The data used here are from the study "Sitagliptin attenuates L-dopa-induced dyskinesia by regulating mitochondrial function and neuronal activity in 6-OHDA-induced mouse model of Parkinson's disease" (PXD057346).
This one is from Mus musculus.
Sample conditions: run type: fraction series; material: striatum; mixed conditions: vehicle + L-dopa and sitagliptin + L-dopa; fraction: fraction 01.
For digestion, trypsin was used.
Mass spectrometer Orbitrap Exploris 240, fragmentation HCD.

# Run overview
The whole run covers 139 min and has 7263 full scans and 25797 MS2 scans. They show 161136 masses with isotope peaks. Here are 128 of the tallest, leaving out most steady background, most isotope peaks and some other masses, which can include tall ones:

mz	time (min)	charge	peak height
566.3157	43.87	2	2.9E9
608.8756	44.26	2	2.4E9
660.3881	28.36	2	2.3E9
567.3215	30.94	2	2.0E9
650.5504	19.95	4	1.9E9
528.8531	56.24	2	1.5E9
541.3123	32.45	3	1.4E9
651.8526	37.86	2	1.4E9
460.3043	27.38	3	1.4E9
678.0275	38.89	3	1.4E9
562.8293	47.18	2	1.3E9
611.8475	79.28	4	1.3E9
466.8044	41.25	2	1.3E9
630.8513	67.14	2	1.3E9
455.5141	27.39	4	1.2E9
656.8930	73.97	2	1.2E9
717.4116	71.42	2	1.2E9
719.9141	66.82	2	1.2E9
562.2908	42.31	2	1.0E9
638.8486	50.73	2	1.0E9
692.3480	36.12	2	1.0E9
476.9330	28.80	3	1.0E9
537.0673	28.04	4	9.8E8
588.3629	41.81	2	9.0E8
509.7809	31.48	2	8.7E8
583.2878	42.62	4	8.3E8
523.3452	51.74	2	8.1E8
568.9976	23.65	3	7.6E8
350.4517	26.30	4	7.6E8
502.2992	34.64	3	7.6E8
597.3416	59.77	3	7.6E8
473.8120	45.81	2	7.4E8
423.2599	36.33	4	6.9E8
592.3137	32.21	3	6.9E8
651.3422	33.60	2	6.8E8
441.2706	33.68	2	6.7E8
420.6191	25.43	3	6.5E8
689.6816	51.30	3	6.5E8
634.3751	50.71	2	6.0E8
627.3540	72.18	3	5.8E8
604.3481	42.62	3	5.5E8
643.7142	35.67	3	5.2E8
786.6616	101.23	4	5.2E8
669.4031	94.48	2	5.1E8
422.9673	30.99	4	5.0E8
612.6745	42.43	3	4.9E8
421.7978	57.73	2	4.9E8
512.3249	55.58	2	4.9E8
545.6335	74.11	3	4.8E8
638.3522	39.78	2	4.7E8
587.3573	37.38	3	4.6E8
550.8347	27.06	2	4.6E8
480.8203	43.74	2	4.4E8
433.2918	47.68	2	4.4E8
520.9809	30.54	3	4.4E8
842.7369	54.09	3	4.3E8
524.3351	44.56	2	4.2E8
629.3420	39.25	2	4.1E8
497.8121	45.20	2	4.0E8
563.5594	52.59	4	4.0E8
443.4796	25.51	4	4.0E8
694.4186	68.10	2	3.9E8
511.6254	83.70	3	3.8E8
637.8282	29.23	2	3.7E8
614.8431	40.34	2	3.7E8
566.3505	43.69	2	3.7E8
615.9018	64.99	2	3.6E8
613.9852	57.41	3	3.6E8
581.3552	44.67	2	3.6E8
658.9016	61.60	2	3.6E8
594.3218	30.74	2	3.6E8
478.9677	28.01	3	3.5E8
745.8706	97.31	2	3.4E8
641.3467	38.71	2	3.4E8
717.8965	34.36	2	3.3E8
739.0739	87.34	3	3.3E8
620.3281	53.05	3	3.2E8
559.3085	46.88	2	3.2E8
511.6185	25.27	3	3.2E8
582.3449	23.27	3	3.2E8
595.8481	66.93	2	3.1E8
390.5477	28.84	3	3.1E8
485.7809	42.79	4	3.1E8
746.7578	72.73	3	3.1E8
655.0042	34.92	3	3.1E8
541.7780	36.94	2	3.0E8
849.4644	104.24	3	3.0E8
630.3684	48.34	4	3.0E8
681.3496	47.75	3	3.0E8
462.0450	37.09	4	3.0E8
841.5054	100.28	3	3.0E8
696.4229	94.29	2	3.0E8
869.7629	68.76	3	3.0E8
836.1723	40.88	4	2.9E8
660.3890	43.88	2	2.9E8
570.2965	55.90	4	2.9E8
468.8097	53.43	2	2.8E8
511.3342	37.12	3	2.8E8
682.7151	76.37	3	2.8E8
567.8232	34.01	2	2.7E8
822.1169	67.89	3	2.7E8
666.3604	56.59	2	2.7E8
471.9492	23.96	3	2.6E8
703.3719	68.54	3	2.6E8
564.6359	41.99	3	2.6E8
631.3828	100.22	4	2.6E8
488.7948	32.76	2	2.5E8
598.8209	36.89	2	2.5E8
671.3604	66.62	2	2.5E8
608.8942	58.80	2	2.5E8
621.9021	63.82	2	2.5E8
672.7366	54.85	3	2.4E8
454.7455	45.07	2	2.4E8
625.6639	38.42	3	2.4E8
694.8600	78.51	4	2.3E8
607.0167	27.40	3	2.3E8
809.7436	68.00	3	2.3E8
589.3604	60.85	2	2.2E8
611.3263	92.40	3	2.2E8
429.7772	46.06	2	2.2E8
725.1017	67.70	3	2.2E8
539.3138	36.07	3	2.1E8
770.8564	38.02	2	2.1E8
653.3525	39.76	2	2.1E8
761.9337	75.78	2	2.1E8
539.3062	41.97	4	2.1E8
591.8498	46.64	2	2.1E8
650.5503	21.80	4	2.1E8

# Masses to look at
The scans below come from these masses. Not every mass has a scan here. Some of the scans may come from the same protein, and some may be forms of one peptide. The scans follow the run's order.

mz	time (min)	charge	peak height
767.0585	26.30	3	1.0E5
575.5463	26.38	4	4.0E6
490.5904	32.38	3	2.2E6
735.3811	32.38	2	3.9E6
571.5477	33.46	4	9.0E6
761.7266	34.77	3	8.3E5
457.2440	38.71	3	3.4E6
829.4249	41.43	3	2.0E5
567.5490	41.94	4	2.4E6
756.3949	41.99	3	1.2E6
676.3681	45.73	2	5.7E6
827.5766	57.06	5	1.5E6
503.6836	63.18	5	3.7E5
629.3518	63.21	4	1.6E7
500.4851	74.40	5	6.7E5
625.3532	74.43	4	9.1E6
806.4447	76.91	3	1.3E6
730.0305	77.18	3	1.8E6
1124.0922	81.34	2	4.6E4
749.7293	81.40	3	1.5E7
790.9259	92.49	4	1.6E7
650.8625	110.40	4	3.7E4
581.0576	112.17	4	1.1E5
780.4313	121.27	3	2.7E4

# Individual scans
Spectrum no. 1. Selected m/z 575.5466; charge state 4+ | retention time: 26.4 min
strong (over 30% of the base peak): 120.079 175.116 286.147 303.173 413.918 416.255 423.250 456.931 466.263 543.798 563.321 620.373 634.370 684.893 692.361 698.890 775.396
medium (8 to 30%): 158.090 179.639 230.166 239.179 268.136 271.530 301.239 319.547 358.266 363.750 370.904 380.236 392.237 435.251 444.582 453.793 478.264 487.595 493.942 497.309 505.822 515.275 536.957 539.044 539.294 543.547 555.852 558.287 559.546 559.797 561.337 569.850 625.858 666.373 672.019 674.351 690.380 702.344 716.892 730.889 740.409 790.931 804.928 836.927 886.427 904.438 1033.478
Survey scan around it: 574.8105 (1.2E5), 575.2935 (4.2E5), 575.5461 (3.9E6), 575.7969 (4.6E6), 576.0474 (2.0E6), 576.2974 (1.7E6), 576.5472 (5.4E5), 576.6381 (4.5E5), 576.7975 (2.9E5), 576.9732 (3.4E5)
Peptide call: (tmt)-RK(tmt)PM(ox)SQEEM(ox)EFIQR, probability 99%
Interpreted peaks: y1 = 175.116, y2 = 303.173, y3 = 416.255, y4 = 563.321, y5 = 692.361, b7^2+ = 666.373, b7^3+ = 444.582, b8^2+ = 730.889, b8^3+ = 487.595, y1-NH3 = 158.090, y2-NH3 = 286.147, y5-H2O = 674.351, y6-CH4SO = 775.396, y7-CH4SO = 904.438, y8-CH4SO = 1033.478, b2-NH3^2+ = 363.750, precursor-CH4SO^4+ = 559.546, imm. F = 120.079, intact tag = 230.166, precursor-CH4SO^4+ isotope = 559.797

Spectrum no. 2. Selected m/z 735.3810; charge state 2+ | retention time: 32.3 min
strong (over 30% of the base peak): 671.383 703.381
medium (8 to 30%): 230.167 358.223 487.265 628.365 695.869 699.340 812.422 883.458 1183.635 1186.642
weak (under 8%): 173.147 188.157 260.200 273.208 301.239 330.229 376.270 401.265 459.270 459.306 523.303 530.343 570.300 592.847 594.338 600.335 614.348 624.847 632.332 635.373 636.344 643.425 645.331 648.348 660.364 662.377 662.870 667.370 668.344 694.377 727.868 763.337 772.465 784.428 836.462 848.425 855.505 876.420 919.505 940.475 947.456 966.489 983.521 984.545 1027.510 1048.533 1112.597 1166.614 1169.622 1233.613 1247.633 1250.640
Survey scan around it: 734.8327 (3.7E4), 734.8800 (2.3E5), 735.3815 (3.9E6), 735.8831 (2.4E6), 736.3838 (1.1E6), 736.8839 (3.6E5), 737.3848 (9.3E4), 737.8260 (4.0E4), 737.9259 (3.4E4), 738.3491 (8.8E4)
Peptide call: (tmt)-QEM(ox)ELAM(ox)K(tmt), probability 90%
Interpreted peaks: y1 = 376.270, y2 = 523.303, y3 = 594.338, y5 = 836.462, b1 = 358.223, b2 = 487.265, b4 = 763.337, b5 = 876.420, b6 = 947.456, y2-CH4SO = 459.306, y3-CH4SO = 530.343, y4-CH4SO = 643.425, y5-CH4SO = 772.465, y7-CH4SO = 1048.533, b3-CH4SO = 570.300, b4-CH4SO = 699.340, b5-CH4SO = 812.422, b6-CH4SO = 883.458, a1 = 330.229, a2 = 459.270, a5 = 848.425, precursor-CH4SO^2+ = 703.381, intact tag = 230.167

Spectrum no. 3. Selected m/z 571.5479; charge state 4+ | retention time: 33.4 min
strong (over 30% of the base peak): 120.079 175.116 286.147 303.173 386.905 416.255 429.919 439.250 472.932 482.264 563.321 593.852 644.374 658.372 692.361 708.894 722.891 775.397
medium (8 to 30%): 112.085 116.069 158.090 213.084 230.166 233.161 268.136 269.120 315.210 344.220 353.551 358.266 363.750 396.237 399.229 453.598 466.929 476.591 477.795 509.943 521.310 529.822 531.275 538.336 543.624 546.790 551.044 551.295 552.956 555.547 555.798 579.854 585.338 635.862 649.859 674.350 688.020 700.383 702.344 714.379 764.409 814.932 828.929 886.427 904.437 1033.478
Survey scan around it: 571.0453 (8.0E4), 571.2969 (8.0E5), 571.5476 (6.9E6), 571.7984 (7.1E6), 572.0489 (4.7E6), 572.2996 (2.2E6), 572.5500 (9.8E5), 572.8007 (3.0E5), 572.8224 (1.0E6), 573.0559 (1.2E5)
Relative to scan 1, the neutral mass is about 15.99 Da lighter. The peaks in common include that scan's y1, y2, y3, y4 and y5. Shifted by that mass, divided by the ion's charge: that scan's b7^2+ to 658.372, b7^3+ to 439.250, b8^2+ to 722.891, b8^3+ to 482.264.
Peptide call: (tmt)-RK(tmt)PMSQEEM(ox)EFIQR, probability 99%
Interpreted peaks: y1 = 175.116, y2 = 303.173, y3 = 416.255, y4 = 563.321, y5 = 692.361, b5^2+ = 529.822, b5^3+ = 353.551, b6^2+ = 593.852, b6^3+ = 396.237, b7^2+ = 658.372, b7^3+ = 439.250, b8^2+ = 722.891, b8^3+ = 482.264, b9^3+ = 531.275, y1-NH3 = 158.090, y2-NH3 = 286.147, y3-NH3 = 399.229, y5-H2O = 674.350, y6-CH4SO = 775.397, y7-CH4SO = 904.437, y8-CH4SO = 1033.478, b2-NH3^2+ = 363.750, b4-NH3^2+ = 477.795, b5-NH3^2+ = 521.310, b6-NH3^2+ = 585.338, b7-NH3^2+ = 649.859, b8-NH3^2+ = 714.379, precursor-CH4SO^4+ = 555.547, imm. R-NH3 = 112.085, imm. F = 120.079, intact tag = 230.166, precursor-CH4SO^4+ isotope = 555.798

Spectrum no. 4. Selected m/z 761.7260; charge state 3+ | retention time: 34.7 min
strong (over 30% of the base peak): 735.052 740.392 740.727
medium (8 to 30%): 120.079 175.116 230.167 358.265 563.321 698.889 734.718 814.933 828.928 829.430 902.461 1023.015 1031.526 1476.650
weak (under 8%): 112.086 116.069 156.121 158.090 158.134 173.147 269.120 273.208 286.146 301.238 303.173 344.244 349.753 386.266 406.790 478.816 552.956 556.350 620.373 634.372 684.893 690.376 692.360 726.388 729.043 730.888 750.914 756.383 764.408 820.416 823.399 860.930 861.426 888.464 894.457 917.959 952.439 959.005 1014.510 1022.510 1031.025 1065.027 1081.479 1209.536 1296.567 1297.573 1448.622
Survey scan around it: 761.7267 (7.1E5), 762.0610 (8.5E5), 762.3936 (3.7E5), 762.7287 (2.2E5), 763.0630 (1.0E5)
Same neutral mass as scan 3, at another charge. A modification may sit on another residue here, which would move the fragments between the two sites. Shared peaks include that scan's y1, y2, y4 and y5.
Peptide call: (tmt)-RK(tmt)PM(ox)SQEEMEFIQR, probability 99%
Interpreted peaks: y1 = 175.116, y2 = 303.173, y4 = 563.321, y5 = 692.360, y6 = 823.399, y7 = 952.439, y8 = 1081.479, y9 = 1209.536, y10 = 1296.567, b1 = 386.266, b8^2+ = 730.888, b10^2+ = 860.930, y1-NH3 = 158.090, y2-NH3 = 286.146, y12-CH4SO = 1476.650, precursor-CH4SO^3+ = 740.392, imm. R-NH3 = 112.086, imm. F = 120.079, intact tag = 230.167, precursor-CH4SO^3+ isotope = 740.727, b10^2+ isotope = 861.426, y10 isotope = 1297.573

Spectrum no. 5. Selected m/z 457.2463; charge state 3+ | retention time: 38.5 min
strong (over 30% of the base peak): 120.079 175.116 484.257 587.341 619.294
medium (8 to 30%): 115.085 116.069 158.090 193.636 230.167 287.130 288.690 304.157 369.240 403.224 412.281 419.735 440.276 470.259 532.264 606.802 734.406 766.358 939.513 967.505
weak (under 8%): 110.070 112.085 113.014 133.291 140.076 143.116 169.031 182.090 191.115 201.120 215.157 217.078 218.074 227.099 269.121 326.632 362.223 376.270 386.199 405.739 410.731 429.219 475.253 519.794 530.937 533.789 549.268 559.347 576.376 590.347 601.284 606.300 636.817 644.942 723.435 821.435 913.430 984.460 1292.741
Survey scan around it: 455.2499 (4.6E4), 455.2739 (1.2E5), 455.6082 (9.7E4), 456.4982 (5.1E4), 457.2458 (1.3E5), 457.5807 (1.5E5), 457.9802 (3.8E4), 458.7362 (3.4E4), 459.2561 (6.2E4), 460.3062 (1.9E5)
Peptide call: (tmt)-RAFFSEVER, probability 99%
Interpreted peaks: y1 = 175.116, y2 = 304.157, y3 = 403.224, y4 = 532.264, y5 = 619.294, y6 = 766.358, y7 = 913.430, y8 = 984.460, b1^2+ = 193.636, b5^2+ = 419.735, b6 = 967.505, b6^2+ = 484.257, b7^2+ = 533.789, y1-NH3 = 158.090, y2-NH3 = 287.130, y3-NH3 = 386.199, y5-H2O = 601.284, b2-NH3 = 440.276, b3-NH3 = 587.341, b4-NH3 = 734.406, b5-NH3 = 821.435, b5-H2O^2+ = 410.731, b6-H2O^2+ = 475.253, a3 = 576.376, a6 = 939.513, int(SE) = 217.078, imm. R-NH3 = 112.085, imm. F = 120.079, intact tag = 230.167

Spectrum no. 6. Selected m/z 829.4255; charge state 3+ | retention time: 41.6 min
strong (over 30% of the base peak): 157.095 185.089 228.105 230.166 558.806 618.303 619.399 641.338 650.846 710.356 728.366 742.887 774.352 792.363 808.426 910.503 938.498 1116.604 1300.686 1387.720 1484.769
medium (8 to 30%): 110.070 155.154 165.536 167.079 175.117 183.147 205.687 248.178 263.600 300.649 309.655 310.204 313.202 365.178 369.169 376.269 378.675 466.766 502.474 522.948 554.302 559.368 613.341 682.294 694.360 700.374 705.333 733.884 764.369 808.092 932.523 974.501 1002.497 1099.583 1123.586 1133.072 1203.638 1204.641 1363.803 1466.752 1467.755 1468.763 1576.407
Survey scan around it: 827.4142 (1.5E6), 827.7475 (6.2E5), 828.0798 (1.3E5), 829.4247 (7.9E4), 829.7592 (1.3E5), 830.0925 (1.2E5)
Peptide call: (tmt)-M(ox)GPSSSPIPSPSPSPTDSK(tmt)R, probability 99%
Interpreted peaks: y1 = 175.117, y3 = 619.399, y3^2+ = 310.204, y6 = 932.523, y6^2+ = 466.766, y8 = 1116.604, y8^2+ = 558.806, y9 = 1203.638, y10 = 1300.686, y10^2+ = 650.846, y11 = 1387.720, y11^2+ = 694.360, y12 = 1484.769, y12^2+ = 742.887, b4 = 618.303, b5 = 705.333, b6 = 792.363, b8 = 1002.497, y8-NH3 = 1099.583, y12-H2O = 1466.752, y12-NH3 = 1467.755, y12-H2O^2+ = 733.884, b4-CH4SO = 554.302, b5-CH4SO = 641.338, b6-CH4SO = 728.366, b6-H2O = 774.352, b8-CH4SO = 938.498, a6 = 764.369, a8 = 974.501, precursor-CH4SO^3+ = 808.092, int(PS-CO) = 157.095, int(PS-H2O) = 167.079, int(PS) = 185.089, int(PSPS) = 369.169, intact tag = 230.166, precursor-CH4SO^3+ isotope = 808.426, y9 isotope = 1204.641, y12-NH3 isotope = 1468.763

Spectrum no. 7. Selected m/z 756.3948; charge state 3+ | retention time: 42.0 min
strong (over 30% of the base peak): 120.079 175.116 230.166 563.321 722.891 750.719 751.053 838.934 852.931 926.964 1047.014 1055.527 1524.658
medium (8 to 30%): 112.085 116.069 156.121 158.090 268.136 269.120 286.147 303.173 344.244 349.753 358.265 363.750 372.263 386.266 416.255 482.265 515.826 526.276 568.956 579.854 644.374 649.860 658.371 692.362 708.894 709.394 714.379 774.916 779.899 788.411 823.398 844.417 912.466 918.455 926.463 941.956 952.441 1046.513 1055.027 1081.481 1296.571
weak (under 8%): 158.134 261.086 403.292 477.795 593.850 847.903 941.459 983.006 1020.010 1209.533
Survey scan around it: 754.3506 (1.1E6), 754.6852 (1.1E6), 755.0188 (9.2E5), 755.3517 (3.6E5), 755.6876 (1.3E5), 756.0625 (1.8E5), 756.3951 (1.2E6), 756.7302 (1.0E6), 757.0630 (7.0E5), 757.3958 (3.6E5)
Against scan 4, this peptide measures about 15.99 Da lighter. Shared peaks include that scan's y2, y4, y5, y6, y7, y8, y9 and y10. Shifted by that mass, divided by the ion's charge: scan 4's b8^2+ to 722.891, b10^2+ to 852.931.
Peptide call: (tmt)-RK(tmt)PMSQEEMEFIQR, probability 99%
Interpreted peaks: y1 = 175.116, y2 = 303.173, y3 = 416.255, y4 = 563.321, y5 = 692.362, y6 = 823.398, y7 = 952.441, y8 = 1081.481, y9 = 1209.533, y10 = 1296.571, y12 = 1524.658, y13^2+ = 941.459, b1 = 386.266, b2^2+ = 372.263, b6^2+ = 593.850, b7^2+ = 658.371, b8^2+ = 722.891, b9^2+ = 788.411, b10^2+ = 852.931, b11^2+ = 926.463, b12^2+ = 983.006, y1-NH3 = 158.090, y2-NH3 = 286.147, b2-NH3^2+ = 363.750, b4-NH3^2+ = 477.795, b7-NH3^2+ = 649.860, b8-NH3^2+ = 714.379, b9-NH3^2+ = 779.899, b10-NH3^2+ = 844.417, precursor-NH3^3+ = 750.719, int(EM) = 261.086, imm. R-NH3 = 112.085, imm. F = 120.079, intact tag = 230.166, precursor-NH3^3+ isotope = 751.053, b11^2+ isotope = 926.964, y13^2+ isotope = 941.956

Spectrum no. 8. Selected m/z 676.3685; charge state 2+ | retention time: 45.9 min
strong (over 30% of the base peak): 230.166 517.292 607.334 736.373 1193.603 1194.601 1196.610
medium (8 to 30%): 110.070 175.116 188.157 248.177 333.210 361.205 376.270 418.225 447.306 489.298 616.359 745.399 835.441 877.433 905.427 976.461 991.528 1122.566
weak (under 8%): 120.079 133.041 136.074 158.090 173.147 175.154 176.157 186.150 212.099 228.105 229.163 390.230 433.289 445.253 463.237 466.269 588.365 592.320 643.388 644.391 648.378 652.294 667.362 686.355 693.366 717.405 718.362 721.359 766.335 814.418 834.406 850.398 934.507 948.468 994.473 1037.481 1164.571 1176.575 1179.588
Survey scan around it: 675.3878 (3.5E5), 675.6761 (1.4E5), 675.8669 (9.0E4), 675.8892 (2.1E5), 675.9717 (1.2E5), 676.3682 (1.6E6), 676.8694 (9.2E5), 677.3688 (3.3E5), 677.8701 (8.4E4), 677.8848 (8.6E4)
Peptide call: (tmt)-MGVVEC(cam)AK(tmt), probability 99%
Interpreted peaks: y1 = 376.270, y2 = 447.306, y3 = 607.334, y4 = 736.373, y5 = 835.441, y6 = 934.507, y7 = 991.528, b1 = 361.205, b2 = 418.225, b3 = 517.292, b4 = 616.359, b5 = 745.399, b6 = 905.427, b7 = 976.461, y4-H2O = 718.362, a1 = 333.210, a2 = 390.230, a3 = 489.298, a4 = 588.365, a5 = 717.405, a6 = 877.433, a7 = 948.468, precursor-H2O^2+ = 667.362, imm. C(cam) = 133.041, intact tag = 230.166

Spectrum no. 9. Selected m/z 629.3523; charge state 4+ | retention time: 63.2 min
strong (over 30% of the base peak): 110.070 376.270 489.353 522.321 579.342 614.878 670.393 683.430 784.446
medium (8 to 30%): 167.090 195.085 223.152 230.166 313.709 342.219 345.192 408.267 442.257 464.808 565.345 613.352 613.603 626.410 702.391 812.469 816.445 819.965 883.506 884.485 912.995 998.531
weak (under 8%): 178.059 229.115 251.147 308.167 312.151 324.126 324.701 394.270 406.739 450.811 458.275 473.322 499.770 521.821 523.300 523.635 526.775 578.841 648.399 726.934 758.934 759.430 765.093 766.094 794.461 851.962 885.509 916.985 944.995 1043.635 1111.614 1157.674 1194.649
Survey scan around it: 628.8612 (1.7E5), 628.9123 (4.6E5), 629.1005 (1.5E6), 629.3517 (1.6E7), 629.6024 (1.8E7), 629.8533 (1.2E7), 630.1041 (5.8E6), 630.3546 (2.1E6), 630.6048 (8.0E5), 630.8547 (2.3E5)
Peptide call: (tmt)-DLK(tmt)LDNVM(ox)LDAEGHIK(tmt), probability 99%
Interpreted peaks: y1 = 376.270, y2 = 489.353, y3 = 626.410, y3^2+ = 313.709, y4 = 683.430, y4^2+ = 342.219, y5 = 812.469, y5^2+ = 406.739, y6 = 883.506, y6^2+ = 442.257, y7 = 998.531, y7^2+ = 499.770, y8 = 1111.614, b1 = 345.192, b2 = 458.275, b3^2+ = 408.267, b4^2+ = 464.808, b5 = 1043.635, b5^2+ = 522.321, b6 = 1157.674, b6^2+ = 579.342, b8^2+ = 702.391, b9^2+ = 758.934, b10^2+ = 816.445, b11^2+ = 851.962, b13^2+ = 944.995, y5-H2O = 794.461, y9-CH4SO = 1194.649, precursor-CH4SO^4+ = 613.352, int(GH-CO) = 167.090, int(GH) = 195.085, int(HI-CO) = 223.152, int(LD) = 229.115, int(HI) = 251.147, int(GHI) = 308.167, int(EGH) = 324.126, imm. H = 110.070, intact tag = 230.166, precursor-CH4SO^4+ isotope = 613.603, b9^2+ isotope = 759.430

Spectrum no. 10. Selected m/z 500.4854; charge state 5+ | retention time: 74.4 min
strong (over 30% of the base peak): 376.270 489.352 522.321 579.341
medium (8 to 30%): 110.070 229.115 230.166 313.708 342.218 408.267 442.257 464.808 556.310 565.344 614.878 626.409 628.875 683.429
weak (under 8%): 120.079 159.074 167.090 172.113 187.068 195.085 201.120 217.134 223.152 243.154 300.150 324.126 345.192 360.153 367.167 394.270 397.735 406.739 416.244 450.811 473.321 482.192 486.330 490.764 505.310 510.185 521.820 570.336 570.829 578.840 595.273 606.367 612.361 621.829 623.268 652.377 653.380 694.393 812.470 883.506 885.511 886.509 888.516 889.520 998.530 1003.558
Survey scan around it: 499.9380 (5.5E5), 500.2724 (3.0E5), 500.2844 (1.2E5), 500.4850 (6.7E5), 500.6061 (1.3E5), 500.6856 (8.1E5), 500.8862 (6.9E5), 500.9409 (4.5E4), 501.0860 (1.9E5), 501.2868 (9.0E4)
Against scan 9, this peptide measures about 15.99 Da lighter. Recurring here: scan 9's y3^2+, y4, y4^2+, y5, y5^2+, y6, y6^2+ and y7. Shifted by that mass, divided by the ion's charge: that scan's b8^2+ to 694.393.
Peptide call: (tmt)-DLK(tmt)LDNVMLDAEGHIK(tmt), probability 99%
Interpreted peaks: y1 = 376.270, y2 = 489.352, y3 = 626.409, y3^2+ = 313.708, y4 = 683.429, y4^2+ = 342.218, y5 = 812.470, y5^2+ = 406.739, y6 = 883.506, y6^2+ = 442.257, y7 = 998.530, y8^2+ = 556.310, y9^2+ = 621.829, b1 = 345.192, b3^2+ = 408.267, b4^2+ = 464.808, b5^2+ = 522.321, b6^2+ = 579.341, b7^2+ = 628.875, b8^2+ = 694.393, y5-H2O^2+ = 397.735, y7-H2O^2+ = 490.764, b6-H2O^2+ = 570.336, b6-NH3^2+ = 570.829, int(DA-CO) = 159.074, int(GH-CO) = 167.090, int(DA) = 187.068, int(GH) = 195.085, int(LD-CO) = 201.120, int(LD) = 229.115, int(LDA) = 300.150, int(EGH) = 324.126, int(MLD) = 360.153, imm. H = 110.070, intact tag = 230.166

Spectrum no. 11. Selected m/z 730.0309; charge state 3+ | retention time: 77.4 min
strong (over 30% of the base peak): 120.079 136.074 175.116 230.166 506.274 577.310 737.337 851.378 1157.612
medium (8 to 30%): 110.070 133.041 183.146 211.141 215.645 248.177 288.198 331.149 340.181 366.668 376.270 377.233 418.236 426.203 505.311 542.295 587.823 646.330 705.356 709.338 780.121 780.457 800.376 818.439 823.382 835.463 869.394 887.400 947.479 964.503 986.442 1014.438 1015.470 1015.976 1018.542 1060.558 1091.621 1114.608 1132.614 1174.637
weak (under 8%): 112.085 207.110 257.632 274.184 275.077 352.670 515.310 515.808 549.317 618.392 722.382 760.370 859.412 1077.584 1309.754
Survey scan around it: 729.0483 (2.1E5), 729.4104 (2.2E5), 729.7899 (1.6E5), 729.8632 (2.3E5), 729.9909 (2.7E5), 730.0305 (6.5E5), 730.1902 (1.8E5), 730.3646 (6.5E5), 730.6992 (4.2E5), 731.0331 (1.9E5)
Peptide call: (tmt)-FEAC(cam)NYPLELYERVR, probability 99%
Interpreted peaks: y1 = 175.116, y2 = 274.184, y3^2+ = 215.645, y5 = 722.382, y6 = 835.463, y6^2+ = 418.236, y7 = 964.503, y8 = 1077.584, y9 = 1174.637, y9^2+ = 587.823, b1 = 377.233, b2 = 506.274, b3 = 577.310, b4 = 737.337, b5 = 851.378, b6 = 1014.438, y4-NH3 = 542.295, y5-NH3 = 705.356, y6-NH3 = 818.439, y7-NH3 = 947.479, y8-NH3 = 1060.558, y9-NH3 = 1157.612, a3 = 549.317, a4 = 709.338, a5 = 823.382, a6 = 986.442, int(PL-CO) = 183.146, int(PL) = 211.141, int(C(cam)N) = 275.077, int(PLE) = 340.181, imm. R-NH3 = 112.085, imm. F = 120.079, imm. C(cam) = 133.041, imm. Y = 136.074, intact tag = 230.166

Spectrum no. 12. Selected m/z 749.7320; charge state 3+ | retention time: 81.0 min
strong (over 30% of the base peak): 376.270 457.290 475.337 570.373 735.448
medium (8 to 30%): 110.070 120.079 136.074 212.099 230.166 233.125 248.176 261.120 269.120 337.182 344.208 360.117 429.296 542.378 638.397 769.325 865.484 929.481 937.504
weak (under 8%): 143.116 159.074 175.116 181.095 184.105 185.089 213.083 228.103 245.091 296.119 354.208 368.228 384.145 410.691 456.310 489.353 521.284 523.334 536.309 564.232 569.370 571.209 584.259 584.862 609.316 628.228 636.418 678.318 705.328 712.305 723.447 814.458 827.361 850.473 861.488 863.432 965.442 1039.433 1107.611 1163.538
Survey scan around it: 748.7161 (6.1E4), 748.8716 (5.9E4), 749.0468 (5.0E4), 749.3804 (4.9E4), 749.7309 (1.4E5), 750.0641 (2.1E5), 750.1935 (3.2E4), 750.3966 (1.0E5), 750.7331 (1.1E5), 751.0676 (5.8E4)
Peptide call: (tmt)-NLIPM(ox)DPNGLSDPYVK(tmt), probability 99%
Interpreted peaks: y1 = 376.270, y2 = 475.337, y3 = 638.397, y4 = 735.448, y4^2+ = 368.228, y5 = 850.473, y6 = 937.504, y8 = 1107.611, b1 = 344.208, b2 = 457.290, b3 = 570.373, b5 = 814.458, b6 = 929.481, b6-CH4SO = 865.484, a2 = 429.296, a3 = 542.378, int(PN-CO) = 184.105, int(DP-CO) = 185.089, int(PN) = 212.099, int(DP) = 213.083, int(PY-CO) = 233.125, int(PM(ox)) = 245.091, int(PY) = 261.120, int(PNG) = 269.120, int(PM(ox)D) = 360.117, int(DPNG) = 384.145, int(PM(ox)DPN) = 571.209, int(PNGLSD) = 584.259, int(PM(ox)DPNG) = 628.228, imm. Y = 136.074, intact tag = 230.166

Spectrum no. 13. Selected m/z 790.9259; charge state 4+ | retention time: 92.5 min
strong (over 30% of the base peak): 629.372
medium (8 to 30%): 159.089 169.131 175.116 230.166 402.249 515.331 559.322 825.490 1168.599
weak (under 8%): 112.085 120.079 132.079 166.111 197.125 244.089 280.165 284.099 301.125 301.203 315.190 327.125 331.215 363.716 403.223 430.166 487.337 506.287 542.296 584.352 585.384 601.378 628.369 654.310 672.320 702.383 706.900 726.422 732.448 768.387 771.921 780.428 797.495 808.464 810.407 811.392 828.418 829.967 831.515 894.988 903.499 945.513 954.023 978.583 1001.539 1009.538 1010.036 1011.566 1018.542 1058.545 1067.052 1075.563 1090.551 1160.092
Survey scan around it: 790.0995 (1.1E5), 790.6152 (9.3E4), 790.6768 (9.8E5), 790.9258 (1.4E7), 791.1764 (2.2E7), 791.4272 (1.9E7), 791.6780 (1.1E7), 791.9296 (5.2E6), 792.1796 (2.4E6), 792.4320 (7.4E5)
Peptide call: (tmt)-ATLNPVWNETFVFNLK(tmt)PGDVERR, probability 99%
Interpreted peaks: y1 = 175.116, y2 = 331.215, y2^2+ = 166.111, y4 = 559.322, y4^2+ = 280.165, y7 = 828.418, y10^2+ = 706.900, y11^2+ = 780.428, y12^2+ = 829.967, y13^2+ = 903.499, y14^2+ = 954.023, y15^2+ = 1018.542, y16^2+ = 1075.563, y17^2+ = 1168.599, b1 = 301.203, b2 = 402.249, b3 = 515.331, b4 = 629.372, b5 = 726.422, b6 = 825.490, b7 = 1011.566, y4-NH3 = 542.296, y7-H2O = 810.407, y7-NH3 = 811.392, y11-NH3^2+ = 771.921, y13-NH3^2+ = 894.988, y14-NH3^2+ = 945.513, y15-H2O^2+ = 1009.538, y15-NH3^2+ = 1010.036, y16-NH3^2+ = 1067.052, y17-NH3^2+ = 1160.092, b6-NH3 = 808.464, a3 = 487.337, a4 = 601.378, a6 = 797.495, int(PV-CO) = 169.131, int(PV) = 197.125, int(NE) = 244.089, int(WN) = 301.125, int(WNE) = 430.166, int(NLK(tmt)) = 585.384, int(PGDVER) = 654.310, int(FNLK(tmt)) = 732.448, imm. R-NH3 = 112.085, imm. F = 120.079, imm. W = 159.089, intact tag = 230.166

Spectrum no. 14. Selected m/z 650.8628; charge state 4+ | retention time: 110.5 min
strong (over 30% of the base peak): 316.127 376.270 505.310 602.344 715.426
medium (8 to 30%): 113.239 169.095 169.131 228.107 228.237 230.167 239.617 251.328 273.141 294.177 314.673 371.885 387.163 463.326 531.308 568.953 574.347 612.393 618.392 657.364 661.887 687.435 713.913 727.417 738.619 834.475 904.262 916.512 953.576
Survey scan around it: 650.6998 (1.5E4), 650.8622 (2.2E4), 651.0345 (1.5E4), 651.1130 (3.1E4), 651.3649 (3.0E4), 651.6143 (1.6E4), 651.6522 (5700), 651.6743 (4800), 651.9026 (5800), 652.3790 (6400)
Peptide call: (tmt)-IGMAIPAM(ox)AIPPVIM(ox)NTLEK(tmt), probability 90%
Interpreted peaks: y1 = 376.270, y2 = 505.310, y3 = 618.392, b3 = 531.308, b4 = 602.344, b5 = 715.426, y6-CH4SO = 916.512, a4 = 574.347, a5 = 687.435, int(PA) = 169.095, int(PPV) = 294.177, int(PAM(ox)) = 316.127, int(PAM(ox)A) = 387.163, intact tag = 230.167

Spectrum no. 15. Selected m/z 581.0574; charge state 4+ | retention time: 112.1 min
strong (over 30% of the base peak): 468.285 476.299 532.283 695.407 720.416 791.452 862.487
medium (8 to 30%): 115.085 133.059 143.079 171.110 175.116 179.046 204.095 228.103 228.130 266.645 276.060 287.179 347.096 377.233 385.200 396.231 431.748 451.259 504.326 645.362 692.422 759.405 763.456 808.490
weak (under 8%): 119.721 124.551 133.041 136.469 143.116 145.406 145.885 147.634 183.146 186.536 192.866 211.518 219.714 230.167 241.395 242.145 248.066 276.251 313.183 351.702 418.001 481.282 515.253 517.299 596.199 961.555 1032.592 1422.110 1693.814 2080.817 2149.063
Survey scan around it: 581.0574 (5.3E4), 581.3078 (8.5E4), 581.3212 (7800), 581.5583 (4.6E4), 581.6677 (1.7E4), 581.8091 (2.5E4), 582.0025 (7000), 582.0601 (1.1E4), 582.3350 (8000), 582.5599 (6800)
Peptide call: (tmt)-FVPFAAVAAAN(deam)C(cam)INIPLM(ox)R, probability 80% / (tmt)-FVPFAAVAAANC(cam)INIPLM(ox)R with an M+1 precursor, probability 10%
The extra dalton could be deamidation or an isotope peak.
Interpreted peaks for the leading candidate: y1 = 175.116, y4 = 532.283, y4^2+ = 266.645, y5 = 645.362, y6 = 759.405, b1 = 377.233, b2 = 476.299, b4 = 720.416, b5 = 791.452, b6 = 862.487, b7 = 961.555, b8 = 1032.592, y4-CH4SO = 468.285, y4-NH3 = 515.253, y6-CH4SO = 695.407, y7-CH4SO = 808.490, a4 = 692.422, a5 = 763.456, int(AA-CO) = 115.085, int(AA) = 143.079, int(AV-CO) = 143.116, int(AV) = 171.110, int(IN) = 228.130, int(AAV) = 242.145, int(N(deam)C(cam)-CO) = 248.066, int(N(deam)C(cam)) = 276.060, int(AAVA) = 313.183, int(AN(deam)C(cam)) = 347.096, imm. C(cam) = 133.041, intact tag = 230.167

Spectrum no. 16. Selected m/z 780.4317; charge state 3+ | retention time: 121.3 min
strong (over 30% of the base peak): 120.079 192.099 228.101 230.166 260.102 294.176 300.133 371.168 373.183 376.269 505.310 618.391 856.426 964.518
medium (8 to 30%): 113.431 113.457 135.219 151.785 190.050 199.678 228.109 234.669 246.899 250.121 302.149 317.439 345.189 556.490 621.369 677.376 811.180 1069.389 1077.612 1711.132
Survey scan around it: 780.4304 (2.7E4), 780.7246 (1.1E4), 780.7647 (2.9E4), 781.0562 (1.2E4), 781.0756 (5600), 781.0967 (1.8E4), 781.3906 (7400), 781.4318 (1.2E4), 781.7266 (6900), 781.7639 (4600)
Relative to scan 14, this peptide measures about 261.15 Da lighter. Shared peaks include that scan's y1, y2 and y3.
Peptide call: IGMAIPAMAIPPVIMNTLEK(tmt), probability 90%
Interpreted peaks: y1 = 376.269, y2 = 505.310, y3 = 618.391, y6 = 964.518, b3 = 302.149, b4 = 373.183, b9 = 856.426, y10-NH3^2+ = 677.376, a4 = 345.189, int(GMA) = 260.102, int(PPV) = 294.176, int(PAM) = 300.133, int(PAMA) = 371.168, intact tag = 230.166

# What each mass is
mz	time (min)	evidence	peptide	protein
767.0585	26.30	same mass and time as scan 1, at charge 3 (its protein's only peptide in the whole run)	(tmt)-RK(tmt)PM(ox)SQEEM(ox)EFIQR	Kgd4 (rests on one peptide)
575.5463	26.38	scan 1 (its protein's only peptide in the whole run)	(tmt)-RK(tmt)PM(ox)SQEEM(ox)EFIQR	Kgd4 (rests on one peptide)
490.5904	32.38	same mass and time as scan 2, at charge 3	(tmt)-QEM(ox)ELAM(ox)K(tmt)	Rufy3
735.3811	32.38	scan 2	(tmt)-QEM(ox)ELAM(ox)K(tmt)	Rufy3
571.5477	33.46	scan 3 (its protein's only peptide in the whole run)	(tmt)-RK(tmt)PMSQEEM(ox)EFIQR	Kgd4 (rests on one peptide)
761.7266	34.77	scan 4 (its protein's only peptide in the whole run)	(tmt)-RK(tmt)PM(ox)SQEEMEFIQR	Kgd4 (rests on one peptide)
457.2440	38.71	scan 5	(tmt)-RAFFSEVER	Pa2g4
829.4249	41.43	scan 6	(tmt)-M(ox)GPSSSPIPSPSPSPTDSK(tmt)R	Prkcg
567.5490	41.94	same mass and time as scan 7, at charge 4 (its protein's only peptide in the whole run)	(tmt)-RK(tmt)PMSQEEMEFIQR	Kgd4 (rests on one peptide)
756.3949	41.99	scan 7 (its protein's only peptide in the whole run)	(tmt)-RK(tmt)PMSQEEMEFIQR	Kgd4 (rests on one peptide)
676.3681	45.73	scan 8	(tmt)-MGVVEC(cam)AK(tmt)	Pa2g4
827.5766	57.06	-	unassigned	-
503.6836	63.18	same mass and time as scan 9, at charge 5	(tmt)-DLK(tmt)LDNVM(ox)LDAEGHIK(tmt)	Prkcg
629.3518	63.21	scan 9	(tmt)-DLK(tmt)LDNVM(ox)LDAEGHIK(tmt)	Prkcg
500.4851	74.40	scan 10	(tmt)-DLK(tmt)LDNVMLDAEGHIK(tmt)	Prkcg
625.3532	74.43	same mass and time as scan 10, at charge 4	(tmt)-DLK(tmt)LDNVMLDAEGHIK(tmt)	Prkcg
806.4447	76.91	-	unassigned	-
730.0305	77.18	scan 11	(tmt)-FEAC(cam)NYPLELYERVR	Prkcg
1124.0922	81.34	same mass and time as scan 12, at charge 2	(tmt)-NLIPM(ox)DPNGLSDPYVK(tmt)	Prkcg (or a close relative)
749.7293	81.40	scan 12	(tmt)-NLIPM(ox)DPNGLSDPYVK(tmt)	Prkcg (or a close relative)
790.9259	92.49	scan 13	(tmt)-ATLNPVWNETFVFNLK(tmt)PGDVERR	Prkcg
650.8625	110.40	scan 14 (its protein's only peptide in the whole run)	(tmt)-IGMAIPAM(ox)AIPPVIM(ox)NTLEK(tmt)	Sfxn3 (rests on one peptide)
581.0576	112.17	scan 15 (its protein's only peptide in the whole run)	(tmt)-FVPFAAVAAAN(deam)C(cam)INIPLM(ox)R (uncertain)	Sfxn3 (or a close relative) (rests on one peptide)
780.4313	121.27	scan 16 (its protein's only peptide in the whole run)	IGMAIPAMAIPPVIMNTLEK(tmt)	Sfxn3 (rests on one peptide)

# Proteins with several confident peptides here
- Scans 5 and 8: 2 peptides of Proliferation-associated protein 2G4 (Pa2g4, P50580). These scans cover residues 263-271 and 291-298 of its 394 residues.
- Scans 6, 9, 10, 11, 12 and 13: 5 peptides of Protein kinase C gamma type (Prkcg, P63318). These scans cover residues 182-197, 217-239, 302-336 and 480-495 of its 697 residues. 1 of the peptides could also come from a close relative.
- Scans 14, 15 and 16: 2 peptides of Sideroflexin-3 (Sfxn3, Q91V61). These scans cover residues 178-196 and 233-252 of its 321 residues. 1 of the peptides could also come from a close relative.